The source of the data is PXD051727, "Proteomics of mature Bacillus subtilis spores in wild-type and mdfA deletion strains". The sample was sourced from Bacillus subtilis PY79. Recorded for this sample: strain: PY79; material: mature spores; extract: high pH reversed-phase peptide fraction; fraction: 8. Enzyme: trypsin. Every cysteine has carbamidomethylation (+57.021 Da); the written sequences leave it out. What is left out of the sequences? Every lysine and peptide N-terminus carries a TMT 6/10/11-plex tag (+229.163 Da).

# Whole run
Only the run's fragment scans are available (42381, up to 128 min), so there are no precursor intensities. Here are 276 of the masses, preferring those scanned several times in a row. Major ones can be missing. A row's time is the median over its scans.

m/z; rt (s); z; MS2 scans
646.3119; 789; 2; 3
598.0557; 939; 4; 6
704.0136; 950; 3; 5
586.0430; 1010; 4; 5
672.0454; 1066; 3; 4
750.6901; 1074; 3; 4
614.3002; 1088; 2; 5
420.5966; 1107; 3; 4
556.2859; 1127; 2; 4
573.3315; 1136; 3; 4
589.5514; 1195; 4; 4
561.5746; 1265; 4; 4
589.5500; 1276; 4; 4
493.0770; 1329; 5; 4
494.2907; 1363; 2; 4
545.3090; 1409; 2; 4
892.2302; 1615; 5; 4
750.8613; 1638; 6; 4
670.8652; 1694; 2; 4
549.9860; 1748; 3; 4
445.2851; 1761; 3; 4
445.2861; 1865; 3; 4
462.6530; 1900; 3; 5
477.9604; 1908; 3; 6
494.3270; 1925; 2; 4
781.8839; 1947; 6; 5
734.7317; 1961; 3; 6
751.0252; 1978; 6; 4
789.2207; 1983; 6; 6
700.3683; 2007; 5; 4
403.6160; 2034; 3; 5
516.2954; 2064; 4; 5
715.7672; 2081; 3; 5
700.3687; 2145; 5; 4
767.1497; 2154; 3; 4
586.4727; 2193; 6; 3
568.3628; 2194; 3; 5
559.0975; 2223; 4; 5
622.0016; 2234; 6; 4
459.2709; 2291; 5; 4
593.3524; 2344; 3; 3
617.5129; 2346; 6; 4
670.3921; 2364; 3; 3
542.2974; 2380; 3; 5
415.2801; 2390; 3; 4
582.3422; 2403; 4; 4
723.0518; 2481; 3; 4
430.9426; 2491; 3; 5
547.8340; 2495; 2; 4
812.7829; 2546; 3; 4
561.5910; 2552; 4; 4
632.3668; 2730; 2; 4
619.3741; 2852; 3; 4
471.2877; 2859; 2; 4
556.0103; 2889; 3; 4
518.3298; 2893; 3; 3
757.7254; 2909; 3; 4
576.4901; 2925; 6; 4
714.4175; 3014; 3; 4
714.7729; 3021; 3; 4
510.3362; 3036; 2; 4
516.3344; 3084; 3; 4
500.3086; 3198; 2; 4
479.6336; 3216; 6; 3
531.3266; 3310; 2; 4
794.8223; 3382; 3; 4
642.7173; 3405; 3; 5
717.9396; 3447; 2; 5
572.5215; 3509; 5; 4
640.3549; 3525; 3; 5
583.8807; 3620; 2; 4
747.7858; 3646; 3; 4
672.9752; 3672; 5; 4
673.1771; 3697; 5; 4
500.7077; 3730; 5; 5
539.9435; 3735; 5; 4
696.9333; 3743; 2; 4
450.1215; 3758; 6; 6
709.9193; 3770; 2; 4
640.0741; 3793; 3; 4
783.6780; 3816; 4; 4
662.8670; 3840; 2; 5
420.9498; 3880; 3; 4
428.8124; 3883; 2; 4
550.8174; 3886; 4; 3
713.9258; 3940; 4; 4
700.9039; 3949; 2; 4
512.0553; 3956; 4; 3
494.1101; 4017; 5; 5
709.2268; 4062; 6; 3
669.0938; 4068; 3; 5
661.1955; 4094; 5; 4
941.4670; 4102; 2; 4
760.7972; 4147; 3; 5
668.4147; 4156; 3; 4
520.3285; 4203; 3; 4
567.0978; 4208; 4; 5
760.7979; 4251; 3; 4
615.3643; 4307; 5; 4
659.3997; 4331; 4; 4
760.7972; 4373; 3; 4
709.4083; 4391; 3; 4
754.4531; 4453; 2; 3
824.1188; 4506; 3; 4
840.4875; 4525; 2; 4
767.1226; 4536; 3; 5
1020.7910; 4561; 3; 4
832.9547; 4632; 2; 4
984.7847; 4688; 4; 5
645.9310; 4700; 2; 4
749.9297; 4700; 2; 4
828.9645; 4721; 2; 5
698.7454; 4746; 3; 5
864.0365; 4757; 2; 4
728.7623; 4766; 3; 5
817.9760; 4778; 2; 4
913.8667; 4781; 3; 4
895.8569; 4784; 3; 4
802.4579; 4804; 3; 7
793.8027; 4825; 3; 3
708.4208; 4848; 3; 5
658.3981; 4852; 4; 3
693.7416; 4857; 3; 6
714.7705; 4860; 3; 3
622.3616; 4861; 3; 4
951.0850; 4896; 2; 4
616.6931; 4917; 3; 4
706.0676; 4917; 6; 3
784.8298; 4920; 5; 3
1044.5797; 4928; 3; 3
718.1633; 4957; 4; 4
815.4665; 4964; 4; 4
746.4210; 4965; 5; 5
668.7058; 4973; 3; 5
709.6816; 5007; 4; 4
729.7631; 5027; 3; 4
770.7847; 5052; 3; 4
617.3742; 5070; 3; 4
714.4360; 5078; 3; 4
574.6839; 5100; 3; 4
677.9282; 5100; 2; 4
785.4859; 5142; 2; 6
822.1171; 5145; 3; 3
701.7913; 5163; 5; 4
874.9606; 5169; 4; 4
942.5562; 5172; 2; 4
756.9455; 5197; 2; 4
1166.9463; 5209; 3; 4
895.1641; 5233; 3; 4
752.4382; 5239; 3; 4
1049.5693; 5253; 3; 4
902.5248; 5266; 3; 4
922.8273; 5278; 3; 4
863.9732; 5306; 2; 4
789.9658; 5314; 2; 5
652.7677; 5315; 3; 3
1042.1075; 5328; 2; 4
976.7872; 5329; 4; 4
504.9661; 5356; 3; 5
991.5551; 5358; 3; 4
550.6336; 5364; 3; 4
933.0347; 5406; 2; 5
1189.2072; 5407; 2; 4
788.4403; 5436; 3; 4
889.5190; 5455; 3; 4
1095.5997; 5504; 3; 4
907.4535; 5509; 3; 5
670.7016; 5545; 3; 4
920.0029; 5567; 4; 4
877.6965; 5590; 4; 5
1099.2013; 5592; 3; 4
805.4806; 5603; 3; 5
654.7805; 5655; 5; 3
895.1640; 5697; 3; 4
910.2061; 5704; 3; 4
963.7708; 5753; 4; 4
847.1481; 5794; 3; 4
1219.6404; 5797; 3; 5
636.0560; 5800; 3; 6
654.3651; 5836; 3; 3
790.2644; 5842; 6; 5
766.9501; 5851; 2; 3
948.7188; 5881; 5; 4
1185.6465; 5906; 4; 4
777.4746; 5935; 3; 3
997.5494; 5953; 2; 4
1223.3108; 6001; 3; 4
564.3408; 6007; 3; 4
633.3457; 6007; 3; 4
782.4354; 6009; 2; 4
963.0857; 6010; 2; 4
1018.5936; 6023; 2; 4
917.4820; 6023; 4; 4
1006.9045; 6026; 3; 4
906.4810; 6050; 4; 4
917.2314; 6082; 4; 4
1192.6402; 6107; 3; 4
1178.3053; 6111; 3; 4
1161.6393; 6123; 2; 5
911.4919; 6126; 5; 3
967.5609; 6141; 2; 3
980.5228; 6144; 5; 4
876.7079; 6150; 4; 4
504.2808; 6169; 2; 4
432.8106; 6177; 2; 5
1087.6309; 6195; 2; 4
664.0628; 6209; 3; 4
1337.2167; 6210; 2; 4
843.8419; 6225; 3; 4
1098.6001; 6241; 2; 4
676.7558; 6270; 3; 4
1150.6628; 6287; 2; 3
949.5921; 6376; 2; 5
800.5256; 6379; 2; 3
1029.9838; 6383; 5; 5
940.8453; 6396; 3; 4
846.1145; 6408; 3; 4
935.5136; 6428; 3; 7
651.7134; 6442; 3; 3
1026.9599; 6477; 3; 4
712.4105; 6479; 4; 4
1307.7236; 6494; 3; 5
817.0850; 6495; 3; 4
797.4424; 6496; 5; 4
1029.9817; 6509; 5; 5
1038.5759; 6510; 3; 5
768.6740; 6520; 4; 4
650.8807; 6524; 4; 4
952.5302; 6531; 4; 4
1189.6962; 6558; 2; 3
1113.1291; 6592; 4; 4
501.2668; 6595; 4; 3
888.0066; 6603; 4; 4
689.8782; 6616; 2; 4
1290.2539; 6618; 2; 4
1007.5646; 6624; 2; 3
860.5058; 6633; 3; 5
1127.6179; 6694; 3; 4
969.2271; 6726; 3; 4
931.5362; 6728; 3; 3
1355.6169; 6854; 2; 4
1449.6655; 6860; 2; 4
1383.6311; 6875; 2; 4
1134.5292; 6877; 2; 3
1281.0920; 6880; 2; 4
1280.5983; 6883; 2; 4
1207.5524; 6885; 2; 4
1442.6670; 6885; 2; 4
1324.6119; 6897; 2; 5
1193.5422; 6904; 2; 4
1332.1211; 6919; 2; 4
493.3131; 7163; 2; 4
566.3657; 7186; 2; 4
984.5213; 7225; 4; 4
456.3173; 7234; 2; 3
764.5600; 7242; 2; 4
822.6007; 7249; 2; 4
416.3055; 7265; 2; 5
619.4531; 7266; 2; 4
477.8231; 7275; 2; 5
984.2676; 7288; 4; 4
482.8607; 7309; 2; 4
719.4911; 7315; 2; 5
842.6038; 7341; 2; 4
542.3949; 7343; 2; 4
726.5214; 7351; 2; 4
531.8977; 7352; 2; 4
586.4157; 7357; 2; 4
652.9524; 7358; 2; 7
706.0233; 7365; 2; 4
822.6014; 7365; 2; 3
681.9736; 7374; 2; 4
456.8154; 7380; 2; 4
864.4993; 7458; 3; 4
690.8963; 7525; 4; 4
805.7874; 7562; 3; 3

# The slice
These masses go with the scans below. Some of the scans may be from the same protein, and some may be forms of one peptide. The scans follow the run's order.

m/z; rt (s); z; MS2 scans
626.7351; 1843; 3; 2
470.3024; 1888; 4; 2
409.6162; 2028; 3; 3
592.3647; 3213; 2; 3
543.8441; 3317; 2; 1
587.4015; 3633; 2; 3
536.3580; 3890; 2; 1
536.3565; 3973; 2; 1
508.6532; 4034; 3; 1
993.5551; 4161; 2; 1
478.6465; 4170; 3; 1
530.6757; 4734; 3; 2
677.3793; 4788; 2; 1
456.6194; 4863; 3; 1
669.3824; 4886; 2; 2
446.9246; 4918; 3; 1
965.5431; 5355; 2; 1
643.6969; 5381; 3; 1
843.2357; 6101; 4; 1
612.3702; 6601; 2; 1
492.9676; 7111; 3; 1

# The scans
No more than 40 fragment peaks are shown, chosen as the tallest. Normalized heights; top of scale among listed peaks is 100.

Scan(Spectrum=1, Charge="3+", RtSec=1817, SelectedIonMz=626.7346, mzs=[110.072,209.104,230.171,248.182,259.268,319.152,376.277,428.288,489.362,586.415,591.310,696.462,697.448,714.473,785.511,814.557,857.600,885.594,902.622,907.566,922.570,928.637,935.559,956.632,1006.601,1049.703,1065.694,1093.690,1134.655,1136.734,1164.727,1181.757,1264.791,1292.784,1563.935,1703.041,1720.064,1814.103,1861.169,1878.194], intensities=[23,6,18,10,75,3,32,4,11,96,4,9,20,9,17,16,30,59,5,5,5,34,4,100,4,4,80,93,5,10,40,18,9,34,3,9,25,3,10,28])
Ions assigned:
  376.277 y_1 +K
  489.362 y_2 +I
  586.415 y_3 +P
  714.473 y_4 +Q
  785.511 y_5 +A
  922.570 y_6 +H
  814.557 b_4
  885.594 b_5 +A
  956.632 b_6 +A
  1093.690 b_7 +H
  1164.727 b_8 +A
  1292.784 b_9 +Q
  696.462 y_4-H2O
  697.448 y_4-NH3
  857.600 a_5
  928.637 a_6
  1065.694 a_7
  1136.734 a_8
  1264.791 a_9
  1878.194 parent
  209.104 int AH
  110.072 immonium H
  230.171 cleaved tag
Plausible peptides: {"KLGGAAHAQPIK": "99%"}
From: Glucose-6-phosphate 1-dehydrogenase (zwf, P54547)

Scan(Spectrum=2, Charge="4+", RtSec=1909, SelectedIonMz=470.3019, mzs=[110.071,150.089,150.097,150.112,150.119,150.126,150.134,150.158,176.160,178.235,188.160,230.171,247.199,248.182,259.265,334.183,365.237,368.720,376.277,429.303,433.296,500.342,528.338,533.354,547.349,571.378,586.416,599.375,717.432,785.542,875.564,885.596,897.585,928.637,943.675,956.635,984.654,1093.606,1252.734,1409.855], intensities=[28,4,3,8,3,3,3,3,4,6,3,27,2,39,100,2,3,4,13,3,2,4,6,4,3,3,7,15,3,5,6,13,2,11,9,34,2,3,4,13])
Same neutral mass as scan 1, in a different charge state, but 2 min later. Recurring here: scan 1's b_5, b_6, y_1 and y_3.
Ions assigned:
  376.277 y_1 +K
  586.416 y_3 +PI
  885.596 b_5
  956.635 b_6 +A
  547.349 b_7++ +H
  365.237 b_7+++
  928.637 a_6
  110.071 immonium H
  230.171 cleaved tag
Plausible peptides: {"KLGGAAHAQPIK": "90%"}
From: Glucose-6-phosphate 1-dehydrogenase (zwf, P54547)

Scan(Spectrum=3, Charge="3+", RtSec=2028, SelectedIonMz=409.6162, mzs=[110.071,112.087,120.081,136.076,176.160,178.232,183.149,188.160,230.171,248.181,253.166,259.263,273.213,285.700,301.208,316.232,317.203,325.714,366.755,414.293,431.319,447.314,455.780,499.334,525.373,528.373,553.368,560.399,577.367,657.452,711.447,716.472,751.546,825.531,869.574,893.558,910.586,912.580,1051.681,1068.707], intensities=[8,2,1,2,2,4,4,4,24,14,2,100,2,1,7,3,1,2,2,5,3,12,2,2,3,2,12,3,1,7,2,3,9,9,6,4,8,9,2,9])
Ions assigned:
  447.314 y_2 +AK
  560.399 y_3 +I
  657.452 y_4 +P
  301.208 b_1 +A
  414.293 b_2 +L
  285.700 b_3++ +R
  553.368 b_3-NH3
  325.714 b_4-NH3++
  273.213 a_1
  112.087 immonium R-NH3
  230.171 cleaved tag
Plausible peptides: {"ALRPIAK": "98%"}
From: Glucose-6-phosphate 1-dehydrogenase (zwf, P54547)

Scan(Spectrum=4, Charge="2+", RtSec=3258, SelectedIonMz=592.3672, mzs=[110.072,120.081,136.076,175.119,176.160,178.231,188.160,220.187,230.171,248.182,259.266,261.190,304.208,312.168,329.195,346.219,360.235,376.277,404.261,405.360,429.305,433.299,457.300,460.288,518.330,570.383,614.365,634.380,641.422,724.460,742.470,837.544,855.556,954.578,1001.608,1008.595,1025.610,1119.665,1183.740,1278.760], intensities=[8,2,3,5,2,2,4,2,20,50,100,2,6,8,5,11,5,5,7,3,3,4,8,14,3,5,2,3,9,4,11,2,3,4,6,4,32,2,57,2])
Ions assigned:
  175.119 y_1 +R
  329.195 y_3 +PG
  614.365 y_6 +ATL
  457.300 b_3 +GGL
  570.383 b_4 +I
  641.422 b_5 +A
  742.470 b_6 +T
  855.556 b_7 +L
  312.168 y_3-NH3
  724.460 b_6-H2O
  837.544 b_7-H2O
  429.305 a_3
  1183.740 parent
  230.171 cleaved tag
Plausible peptides: {"GGLIATLPGR": "90%"}
From: Putative aminopeptidase YhfE (yhfE, O07603)

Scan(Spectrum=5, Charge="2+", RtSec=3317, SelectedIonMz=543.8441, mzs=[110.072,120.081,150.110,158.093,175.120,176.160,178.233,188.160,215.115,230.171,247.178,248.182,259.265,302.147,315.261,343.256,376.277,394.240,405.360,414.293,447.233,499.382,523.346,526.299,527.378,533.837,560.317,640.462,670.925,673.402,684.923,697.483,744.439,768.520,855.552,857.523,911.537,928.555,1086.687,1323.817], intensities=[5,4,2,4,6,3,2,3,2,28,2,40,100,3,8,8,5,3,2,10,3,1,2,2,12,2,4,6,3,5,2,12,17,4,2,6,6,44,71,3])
Ions assigned:
  175.120 y_1 +R
  447.233 y_5
  560.317 y_6 +L
  673.402 y_7 +L
  744.439 y_8 +A
  343.256 b_1 +I
  414.293 b_2 +A
  527.378 b_3 +L
  640.462 b_4 +L
  697.483 b_5 +G
  768.520 b_6 +A
  855.552 b_7 +S
  158.093 y_1-NH3
  215.115 y_2-NH3
  302.147 y_3-NH3
  315.261 a_1
  499.382 a_3
  1086.687 parent
  230.171 cleaved tag
Plausible peptides: {"IALLGASGR": "99%"}
From: Uncharacterized protein YheG (yheG, O07548)

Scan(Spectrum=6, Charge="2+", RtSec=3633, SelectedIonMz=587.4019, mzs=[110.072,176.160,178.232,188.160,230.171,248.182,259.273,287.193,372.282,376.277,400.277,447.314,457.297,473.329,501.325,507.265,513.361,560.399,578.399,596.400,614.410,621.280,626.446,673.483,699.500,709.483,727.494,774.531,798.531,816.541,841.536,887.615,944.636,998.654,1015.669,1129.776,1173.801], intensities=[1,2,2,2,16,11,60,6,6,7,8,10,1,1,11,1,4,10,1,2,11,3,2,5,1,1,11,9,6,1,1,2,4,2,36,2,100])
Ions assigned:
  376.277 y_1 +K
  447.314 y_2 +A
  560.399 y_3 +L
  673.483 y_4 +I
  774.531 y_5 +T
  887.615 y_6 +I
  287.193 b_1 +G
  400.277 b_2 +I
  501.325 b_3 +T
  614.410 b_4 +I
  727.494 b_5 +L
  798.531 b_6 +A
  596.400 b_4-H2O
  709.483 b_5-H2O
  372.282 a_2
  473.329 a_3
  699.500 a_5
  578.399 parent-H2O++
  1173.801 parent
  230.171 cleaved tag
Plausible peptides: {"GITILAK": "99%"}
From: Large ribosomal subunit assembly factor BipA (bipA, O07631)

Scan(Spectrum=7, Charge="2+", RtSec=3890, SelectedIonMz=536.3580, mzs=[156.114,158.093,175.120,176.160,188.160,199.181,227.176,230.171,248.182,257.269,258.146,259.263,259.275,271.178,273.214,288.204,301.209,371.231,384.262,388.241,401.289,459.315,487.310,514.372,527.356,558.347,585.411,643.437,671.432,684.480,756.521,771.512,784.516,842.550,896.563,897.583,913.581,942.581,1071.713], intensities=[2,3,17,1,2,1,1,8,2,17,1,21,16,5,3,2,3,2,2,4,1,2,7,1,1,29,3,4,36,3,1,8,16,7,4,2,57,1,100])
Ions assigned:
  175.120 y_1 +R
  288.204 y_2 +L
  401.289 y_3 +L
  514.372 y_4 +L
  585.411 y_5 +A
  684.480 y_6 +V
  771.512 y_7 +S
  301.209 b_1 +A
  388.241 b_2 +S
  487.310 b_3 +V
  558.347 b_4 +A
  671.432 b_5 +L
  784.516 b_6 +L
  158.093 y_1-NH3
  271.178 y_2-NH3
  384.262 y_3-NH3
  273.214 a_1
  459.315 a_3
  643.437 a_5
  756.521 a_6
  527.356 parent-H2O++
  1071.713 parent
  258.146 int SVA
  371.231 int SVAL
  230.171 cleaved tag
Plausible peptides: {"ASVALLLR": "99%"}
From: Putative aminopeptidase YhfE (yhfE, O07603)

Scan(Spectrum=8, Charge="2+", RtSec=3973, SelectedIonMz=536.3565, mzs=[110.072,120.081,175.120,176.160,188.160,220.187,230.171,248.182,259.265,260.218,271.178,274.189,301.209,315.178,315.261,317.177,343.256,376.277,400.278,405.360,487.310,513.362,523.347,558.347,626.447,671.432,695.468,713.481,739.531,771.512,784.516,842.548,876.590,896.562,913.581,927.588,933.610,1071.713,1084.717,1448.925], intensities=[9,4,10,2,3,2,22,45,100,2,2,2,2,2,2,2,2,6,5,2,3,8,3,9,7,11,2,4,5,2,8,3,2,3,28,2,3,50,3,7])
The same precursor as scan 7. Shared peaks include scan 7's b_1, b_3, b_4, b_5, b_6, y_1 and y_7.
Ions assigned:
  175.120 y_1 +R
  771.512 y_7
  301.209 b_1 +A
  487.310 b_3 +SV
  558.347 b_4 +A
  671.432 b_5 +L
  784.516 b_6 +L
  271.178 y_2-NH3
  1071.713 parent
  230.171 cleaved tag
Plausible peptides: {"ASVALLLR": "90%"}
From: Putative aminopeptidase YhfE (yhfE, O07603)

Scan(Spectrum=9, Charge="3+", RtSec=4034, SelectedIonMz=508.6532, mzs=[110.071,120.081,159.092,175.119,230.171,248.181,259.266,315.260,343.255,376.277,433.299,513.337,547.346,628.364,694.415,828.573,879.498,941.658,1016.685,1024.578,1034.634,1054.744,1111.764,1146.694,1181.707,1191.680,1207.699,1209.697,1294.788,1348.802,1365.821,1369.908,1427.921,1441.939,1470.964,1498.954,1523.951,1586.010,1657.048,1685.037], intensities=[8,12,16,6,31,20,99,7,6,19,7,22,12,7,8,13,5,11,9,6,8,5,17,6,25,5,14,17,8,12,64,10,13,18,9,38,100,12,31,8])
Ions assigned:
  175.119 y_1 +R
  1034.634 y_7
  1181.707 y_8 +F
  343.255 b_1 +I
  547.346 b_3 +FG
  694.415 b_4 +F
  879.498 b_6 +QG
  315.260 a_1
  1523.951 parent
  120.081 immonium F
  230.171 cleaved tag
Plausible peptides: {"IFGFQGLKR": "90%"}
From: Large ribosomal subunit assembly factor BipA (bipA, O07631)

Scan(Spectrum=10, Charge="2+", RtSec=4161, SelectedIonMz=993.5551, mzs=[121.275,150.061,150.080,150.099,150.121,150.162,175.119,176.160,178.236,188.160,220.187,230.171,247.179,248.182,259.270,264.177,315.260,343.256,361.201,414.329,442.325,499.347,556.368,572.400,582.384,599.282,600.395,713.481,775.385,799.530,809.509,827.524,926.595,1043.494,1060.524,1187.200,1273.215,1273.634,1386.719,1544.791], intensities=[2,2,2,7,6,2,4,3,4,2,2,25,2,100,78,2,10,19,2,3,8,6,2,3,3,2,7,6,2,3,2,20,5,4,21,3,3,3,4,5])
Ions assigned:
  175.119 y_1 +R
  361.201 y_2 +W
  775.385 y_7
  1060.524 y_10 +PST
  1273.634 y_12 +NV
  1386.719 y_13 +L
  1544.791 y_15 +GT
  343.256 b_1 +L
  442.325 b_2 +V
  499.347 b_3 +G
  600.395 b_4 +T
  713.481 b_5 +L
  827.524 b_6 +N
  926.595 b_7 +V
  1043.494 y_10-NH3
  582.384 b_4-H2O
  809.509 b_6-H2O
  315.260 a_1
  414.329 a_2
  572.400 a_4
  799.530 a_6
  230.171 cleaved tag
Plausible peptides: {"LVGTLNVPSTGGAQTWR": "99%"}
From: Arabinoxylan arabinofuranohydrolase (xynD, Q45071)

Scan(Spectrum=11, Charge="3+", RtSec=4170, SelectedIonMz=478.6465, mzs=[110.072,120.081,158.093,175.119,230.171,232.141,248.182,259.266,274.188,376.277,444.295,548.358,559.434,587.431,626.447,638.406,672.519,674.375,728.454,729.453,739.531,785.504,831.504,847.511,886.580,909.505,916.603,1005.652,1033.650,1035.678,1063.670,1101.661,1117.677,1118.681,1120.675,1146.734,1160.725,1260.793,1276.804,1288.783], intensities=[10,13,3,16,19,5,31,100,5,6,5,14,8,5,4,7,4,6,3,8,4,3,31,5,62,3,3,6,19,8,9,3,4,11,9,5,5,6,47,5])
Ions assigned:
  175.119 y_1 +R
  548.358 y_4 +FIL
  847.511 y_7 +LAD
  587.431 b_1 +K
  886.580 b_4 +LAD
  1033.650 b_5 +F
  1146.734 b_6 +I
  158.093 y_1-NH3
  559.434 a_1
  672.519 a_2
  1005.652 a_5
  120.081 immonium F
  230.171 cleaved tag
Plausible peptides: {"KLADFILR": "99%"}
From: Putative 2-succinyl-6-hydroxy-2,4-cyclohexadiene-1-carboxylate synthase (menH, P23974)

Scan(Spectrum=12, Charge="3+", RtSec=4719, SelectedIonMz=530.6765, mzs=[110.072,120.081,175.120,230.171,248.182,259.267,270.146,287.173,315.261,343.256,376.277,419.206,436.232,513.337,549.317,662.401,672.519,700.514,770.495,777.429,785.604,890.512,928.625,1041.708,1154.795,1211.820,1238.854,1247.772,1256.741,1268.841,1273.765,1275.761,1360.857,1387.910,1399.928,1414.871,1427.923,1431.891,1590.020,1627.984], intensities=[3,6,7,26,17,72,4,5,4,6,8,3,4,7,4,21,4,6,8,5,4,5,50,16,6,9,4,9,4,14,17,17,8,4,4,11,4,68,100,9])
Ions assigned:
  175.120 y_1 +R
  436.232 y_4 +GGF
  549.317 y_5 +I
  662.401 y_6 +L
  777.429 y_7 +D
  890.512 y_8 +I
  1247.772 y_9 +K
  343.256 b_1 +L
  700.514 b_2 +K
  928.625 b_4 +ID
  1041.708 b_5 +L
  1154.795 b_6 +I
  1211.820 b_7 +G
  1268.841 b_8 +G
  419.206 y_4-NH3
  315.261 a_1
  672.519 a_2
  785.604 a_3
  1590.020 parent
  120.081 immonium F
  230.171 cleaved tag
Plausible peptides: {"LKIDLIGGFR": "99%"}
From: Putative aminopeptidase YhfE (yhfE, O07603)

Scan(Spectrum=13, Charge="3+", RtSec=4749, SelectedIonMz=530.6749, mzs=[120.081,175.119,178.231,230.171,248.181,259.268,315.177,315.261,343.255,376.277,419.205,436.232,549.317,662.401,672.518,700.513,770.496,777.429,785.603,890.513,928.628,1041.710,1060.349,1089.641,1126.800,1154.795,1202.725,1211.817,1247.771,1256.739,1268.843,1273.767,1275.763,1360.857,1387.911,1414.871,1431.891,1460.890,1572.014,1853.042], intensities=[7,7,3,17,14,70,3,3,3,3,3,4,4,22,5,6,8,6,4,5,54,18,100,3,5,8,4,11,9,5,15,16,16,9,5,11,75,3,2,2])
Same precursor as scan 12. Recurring here: scan 12's b_8, y_1, y_4, y_5, y_6, y_7, y_8 and y_9.
Ions assigned:
  175.119 y_1 +R
  436.232 y_4 +GGF
  549.317 y_5 +I
  662.401 y_6 +L
  777.429 y_7 +D
  890.513 y_8 +I
  1247.771 y_9 +K
  343.255 b_1 +L
  700.513 b_2 +K
  928.628 b_4 +ID
  1041.710 b_5 +L
  1154.795 b_6 +I
  1211.817 b_7 +G
  1268.843 b_8 +G
  419.205 y_4-NH3
  315.261 a_1
  672.518 a_2
  785.603 a_3
  1126.800 a_6
  120.081 immonium F
  230.171 cleaved tag
Plausible peptides: {"LKIDLIGGFR": "99%"}
From: Putative aminopeptidase YhfE (yhfE, O07603)

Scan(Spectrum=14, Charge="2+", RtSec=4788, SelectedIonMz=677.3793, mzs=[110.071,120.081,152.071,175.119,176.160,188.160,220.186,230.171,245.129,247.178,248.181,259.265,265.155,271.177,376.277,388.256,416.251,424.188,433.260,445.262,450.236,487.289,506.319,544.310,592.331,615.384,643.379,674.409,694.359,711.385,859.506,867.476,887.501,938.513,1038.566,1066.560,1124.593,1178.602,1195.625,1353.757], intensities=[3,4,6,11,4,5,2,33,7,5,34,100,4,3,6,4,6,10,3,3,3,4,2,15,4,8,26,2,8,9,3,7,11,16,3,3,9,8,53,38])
Ions assigned: no ion series assigned
Plausible peptides: not identified

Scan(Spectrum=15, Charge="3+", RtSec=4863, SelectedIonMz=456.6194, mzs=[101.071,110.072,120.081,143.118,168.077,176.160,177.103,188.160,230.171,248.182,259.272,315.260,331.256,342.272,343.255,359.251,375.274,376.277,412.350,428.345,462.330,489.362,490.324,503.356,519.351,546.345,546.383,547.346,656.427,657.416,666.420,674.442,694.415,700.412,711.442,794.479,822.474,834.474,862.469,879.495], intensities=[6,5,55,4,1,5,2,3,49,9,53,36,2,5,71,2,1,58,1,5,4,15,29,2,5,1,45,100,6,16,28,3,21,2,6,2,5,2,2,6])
Compared with scan 9, the neutral mass is about 156.10 Da lighter. The peaks in common include scan 9's b_1, b_3, b_4 and b_6.
Ions assigned:
  376.277 y_1 +K
  489.362 y_2 +L
  546.383 y_3 +G
  674.442 y_4 +Q
  343.255 b_1 +I
  490.324 b_2 +F
  547.346 b_3 +G
  694.415 b_4 +F
  822.474 b_5 +Q
  879.495 b_6 +G
  359.251 y_1-NH3
  656.427 y_4-H2O
  657.416 y_4-NH3
  862.469 b_6-NH3
  315.260 a_1
  462.330 a_2
  519.351 a_3
  666.420 a_4
  794.479 a_5
  101.071 immonium Q
  120.081 immonium F
  230.171 cleaved tag
Plausible peptides: {"IFGFQGLK": "99%"}
From: Large ribosomal subunit assembly factor BipA (bipA, O07631)

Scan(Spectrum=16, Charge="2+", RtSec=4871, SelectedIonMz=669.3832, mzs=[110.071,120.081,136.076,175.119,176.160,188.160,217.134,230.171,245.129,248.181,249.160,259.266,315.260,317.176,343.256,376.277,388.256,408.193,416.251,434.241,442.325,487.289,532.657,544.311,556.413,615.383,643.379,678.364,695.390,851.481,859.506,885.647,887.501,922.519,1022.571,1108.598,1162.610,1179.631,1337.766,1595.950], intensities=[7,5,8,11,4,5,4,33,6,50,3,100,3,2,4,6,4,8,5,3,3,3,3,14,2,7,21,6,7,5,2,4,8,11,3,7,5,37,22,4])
Ions assigned:
  175.119 y_1 +R
  695.390 y_5
  851.481 y_7 +GV
  922.519 y_8 +A
  416.251 b_1 +W
  487.289 b_2 +A
  544.311 b_3 +G
  643.379 b_4 +V
  887.501 b_6 +PF
  434.241 y_3-NH3
  678.364 y_5-NH3
  388.256 a_1
  615.383 a_4
  859.506 a_6
  1337.766 parent
  408.193 int PFY
  120.081 immonium F
  136.076 immonium Y
  230.171 cleaved tag
Plausible peptides: {"WAGVPFYIR": "99%"}
From: Glucose-6-phosphate 1-dehydrogenase (zwf, P54547)

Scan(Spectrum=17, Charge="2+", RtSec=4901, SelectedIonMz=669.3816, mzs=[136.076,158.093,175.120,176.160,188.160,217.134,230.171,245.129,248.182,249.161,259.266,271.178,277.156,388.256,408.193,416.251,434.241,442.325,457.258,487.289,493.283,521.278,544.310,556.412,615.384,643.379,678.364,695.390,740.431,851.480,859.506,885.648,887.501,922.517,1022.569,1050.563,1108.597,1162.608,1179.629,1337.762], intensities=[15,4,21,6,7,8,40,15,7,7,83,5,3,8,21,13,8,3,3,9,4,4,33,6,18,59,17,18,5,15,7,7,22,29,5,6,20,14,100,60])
Same precursor as scan 16. The peaks in common include scan 16's b_2, b_3, b_4, b_6, y_1, y_5, y_7 and y_8.
Ions assigned:
  175.120 y_1 +R
  695.390 y_5
  851.480 y_7 +GV
  922.517 y_8 +A
  416.251 b_1 +W
  487.289 b_2 +A
  544.310 b_3 +G
  643.379 b_4 +V
  740.431 b_5 +P
  887.501 b_6 +F
  1050.563 b_7 +Y
  158.093 y_1-NH3
  271.178 y_2-NH3
  434.241 y_3-NH3
  678.364 y_5-NH3
  388.256 a_1
  615.384 a_4
  859.506 a_6
  1022.569 a_7
  1337.762 parent
  408.193 int PFY
  521.278 int PFYI
  136.076 immonium Y
  230.171 cleaved tag
Plausible peptides: {"WAGVPFYIR": "99%"}
From: Glucose-6-phosphate 1-dehydrogenase (zwf, P54547)

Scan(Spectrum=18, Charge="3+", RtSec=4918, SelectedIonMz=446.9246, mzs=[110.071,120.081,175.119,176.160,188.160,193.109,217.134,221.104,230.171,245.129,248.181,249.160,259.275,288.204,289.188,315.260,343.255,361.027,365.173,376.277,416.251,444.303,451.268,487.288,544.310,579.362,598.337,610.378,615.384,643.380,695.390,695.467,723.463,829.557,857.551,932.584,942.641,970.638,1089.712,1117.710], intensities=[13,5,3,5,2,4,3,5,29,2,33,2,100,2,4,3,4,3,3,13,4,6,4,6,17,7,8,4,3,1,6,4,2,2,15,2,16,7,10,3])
Ions assigned:
  175.119 y_1 +R
  288.204 y_2 +I
  451.268 y_3 +Y
  598.337 y_4 +F
  695.390 y_5 +P
  416.251 b_1 +W
  487.288 b_2 +A
  544.310 b_3 +G
  643.380 b_4 +V
  615.384 a_4
  120.081 immonium F
  230.171 cleaved tag
Plausible peptides: {"WAGVPFYIR as its M+1 isotope": "99%"}
From: Glucose-6-phosphate 1-dehydrogenase (zwf, P54547)

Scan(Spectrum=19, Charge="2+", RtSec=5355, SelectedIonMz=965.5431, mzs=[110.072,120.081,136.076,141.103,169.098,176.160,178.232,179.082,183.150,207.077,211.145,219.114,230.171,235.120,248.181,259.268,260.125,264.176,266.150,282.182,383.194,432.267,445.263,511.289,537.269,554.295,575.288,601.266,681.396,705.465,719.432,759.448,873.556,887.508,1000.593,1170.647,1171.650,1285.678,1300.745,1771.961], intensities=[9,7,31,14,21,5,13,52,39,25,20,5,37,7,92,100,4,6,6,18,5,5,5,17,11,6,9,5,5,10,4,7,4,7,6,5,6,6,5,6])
Ions assigned:
  1170.647 y_10
  1285.678 y_11 +D
  432.267 b_2 +TT
  759.448 b_5 +LVD
  887.508 b_6 +Q
  1000.593 b_7 +L
  110.072 immonium H
  120.081 immonium F
  230.171 cleaved tag
  1171.650 y_10 isotope
Plausible peptides: {"TTLVDQLLHQAGTFR as its M+1 isotope": "80%"}
From: Large ribosomal subunit assembly factor BipA (bipA, O07631), if the peptide is right

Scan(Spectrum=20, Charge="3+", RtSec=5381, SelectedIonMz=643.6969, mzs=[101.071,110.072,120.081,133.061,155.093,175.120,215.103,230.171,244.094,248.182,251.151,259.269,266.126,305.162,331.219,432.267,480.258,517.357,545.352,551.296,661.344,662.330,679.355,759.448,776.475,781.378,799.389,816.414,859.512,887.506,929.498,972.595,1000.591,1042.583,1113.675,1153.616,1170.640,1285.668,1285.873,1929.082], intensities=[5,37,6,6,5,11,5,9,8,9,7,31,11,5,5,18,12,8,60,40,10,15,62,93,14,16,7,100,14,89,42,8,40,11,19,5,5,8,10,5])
Ions assigned:
  175.120 y_1 +R
  480.258 y_4 +GTF
  551.296 y_5 +A
  679.355 y_6 +Q
  816.414 y_7 +H
  929.498 y_8 +L
  1042.583 y_9 +L
  1170.640 y_10 +Q
  1285.668 y_11 +D
  331.219 b_1 +T
  432.267 b_2 +T
  545.352 b_3 +L
  759.448 b_5 +VD
  887.506 b_6 +Q
  1000.591 b_7 +L
  1113.675 b_8 +L
  305.162 y_2-NH3
  661.344 y_6-H2O
  662.330 y_6-NH3
  799.389 y_7-NH3
  1153.616 y_10-NH3
  517.357 a_3
  859.512 a_6
  972.595 a_7
  1929.082 parent
  215.103 int VD
  244.094 int DQ
  251.151 int LH
  266.126 int HQ
  101.071 immonium Q
  110.072 immonium H
  120.081 immonium F
  230.171 cleaved tag
Plausible peptides: {"TTLVDQLLHQAGTFR": "99%"}
From: Large ribosomal subunit assembly factor BipA (bipA, O07631)

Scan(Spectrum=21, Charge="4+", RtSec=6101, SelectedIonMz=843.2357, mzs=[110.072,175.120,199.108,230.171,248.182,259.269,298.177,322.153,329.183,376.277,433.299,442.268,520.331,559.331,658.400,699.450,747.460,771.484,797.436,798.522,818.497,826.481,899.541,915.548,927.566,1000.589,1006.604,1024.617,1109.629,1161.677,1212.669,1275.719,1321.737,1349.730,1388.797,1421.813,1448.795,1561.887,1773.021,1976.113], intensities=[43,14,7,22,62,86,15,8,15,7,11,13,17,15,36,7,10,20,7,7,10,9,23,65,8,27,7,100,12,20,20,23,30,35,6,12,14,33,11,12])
Ions assigned:
  376.277 y_1 +K
  433.299 y_2 +G
  520.331 y_3 +S
  747.460 y_5 +NL
  818.497 y_6 +A
  915.548 y_7 +P
  1109.629 y_9 +GH
  559.331 b_3 +VTE
  658.400 b_4 +V
  771.484 b_5 +L
  899.541 b_6 +Q
  1000.589 b_7 +T
  1212.669 b_9 +PD
  1349.730 b_10 +H
  1448.795 b_11 +V
  1561.887 b_12 +L
  1976.113 b_16
  1275.719 b_22++
  1321.737 a_10
  199.108 int TP
  442.268 int VLQT
  110.072 immonium H
  230.171 cleaved tag
Plausible peptides: {"VTEVLQTPDHVLPLFGLAVGHPANLSGK as its M+2 isotope": "99%"}
From: FMN reductase (NADPH) (nfrA1, P39605)

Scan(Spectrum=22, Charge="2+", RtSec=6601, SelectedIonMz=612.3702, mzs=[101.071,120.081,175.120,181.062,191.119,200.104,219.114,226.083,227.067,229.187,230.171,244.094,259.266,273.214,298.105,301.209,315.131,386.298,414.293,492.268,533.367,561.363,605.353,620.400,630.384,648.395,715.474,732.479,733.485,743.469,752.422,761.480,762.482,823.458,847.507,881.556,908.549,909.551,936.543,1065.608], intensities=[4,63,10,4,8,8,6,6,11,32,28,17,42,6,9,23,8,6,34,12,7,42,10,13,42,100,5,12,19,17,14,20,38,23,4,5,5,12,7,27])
Ions assigned:
  175.120 y_1 +R
  732.479 y_6
  847.507 y_7 +D
  492.268 b_2 +FD
  605.353 b_3 +I
  752.422 b_4 +F
  823.458 b_5 +A
  936.543 b_6 +L
  908.549 a_6
  120.081 immonium F
  230.171 cleaved tag
Plausible peptides: {"FDIFALIR": "99%"}
From: Uncharacterized protein YheG (yheG, O07548)

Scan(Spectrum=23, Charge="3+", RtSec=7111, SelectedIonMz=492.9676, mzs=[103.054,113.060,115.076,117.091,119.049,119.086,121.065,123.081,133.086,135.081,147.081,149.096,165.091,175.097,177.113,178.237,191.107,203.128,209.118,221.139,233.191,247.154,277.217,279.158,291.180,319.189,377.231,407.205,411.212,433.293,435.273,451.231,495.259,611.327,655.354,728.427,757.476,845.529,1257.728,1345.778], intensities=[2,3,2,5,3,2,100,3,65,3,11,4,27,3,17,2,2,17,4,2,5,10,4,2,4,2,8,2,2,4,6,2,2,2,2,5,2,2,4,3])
Ions assigned: no ion series assigned
Plausible peptides: no peptide assigned

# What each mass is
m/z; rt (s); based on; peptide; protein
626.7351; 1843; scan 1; KLGGAAHAQPIK; zwf
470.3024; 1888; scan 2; KLGGAAHAQPIK; zwf
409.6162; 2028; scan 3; ALRPIAK; zwf
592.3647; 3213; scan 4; GGLIATLPGR; yhfE
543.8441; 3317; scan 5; IALLGASGR; yheG
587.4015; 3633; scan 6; GITILAK; bipA
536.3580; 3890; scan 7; ASVALLLR; yhfE
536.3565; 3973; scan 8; ASVALLLR; yhfE
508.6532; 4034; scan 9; IFGFQGLKR; bipA
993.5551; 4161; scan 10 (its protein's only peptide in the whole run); LVGTLNVPSTGGAQTWR; xynD (rests on one peptide)
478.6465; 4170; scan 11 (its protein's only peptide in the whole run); KLADFILR; menH (rests on one peptide)
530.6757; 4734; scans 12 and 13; LKIDLIGGFR; yhfE
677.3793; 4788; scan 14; unknown; -
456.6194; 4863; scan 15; IFGFQGLK; bipA
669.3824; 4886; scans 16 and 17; WAGVPFYIR; zwf
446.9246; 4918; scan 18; WAGVPFYIR as its M+1 isotope; zwf
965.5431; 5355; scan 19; TTLVDQLLHQAGTFR as its M+1 isotope (uncertain); bipA, if the peptide is right
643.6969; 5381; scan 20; TTLVDQLLHQAGTFR; bipA
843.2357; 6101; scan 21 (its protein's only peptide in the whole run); VTEVLQTPDHVLPLFGLAVGHPANLSGK as its M+2 isotope; nfrA1 (rests on one peptide)
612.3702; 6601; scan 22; FDIFALIR; yheG
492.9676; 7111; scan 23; unknown; -

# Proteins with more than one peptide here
- Scans 1, 2, 3, 16, 17 and 18: 3 peptides of Glucose-6-phosphate 1-dehydrogenase (zwf, P54547). These scans cover residues 272-278, 330-338 and 392-403 of its 489 residues.
- Scans 4, 7, 8, 12 and 13: 3 peptides of Putative aminopeptidase YhfE (yhfE, O07603). These scans cover residues 48-57, 85-94 and 188-195 of its 346 residues.
- Scans 5 and 22: 2 peptides of Uncharacterized protein YheG (yheG, O07548). These scans cover residues 3-11 and 26-33 of its 206 residues.
- Scans 6, 9, 15 and 20: 4 peptides of Large ribosomal subunit assembly factor BipA (bipA, O07631). These scans cover residues 21-35, 55-61 and 256-264 of its 612 residues. Scan 19 may belong here too.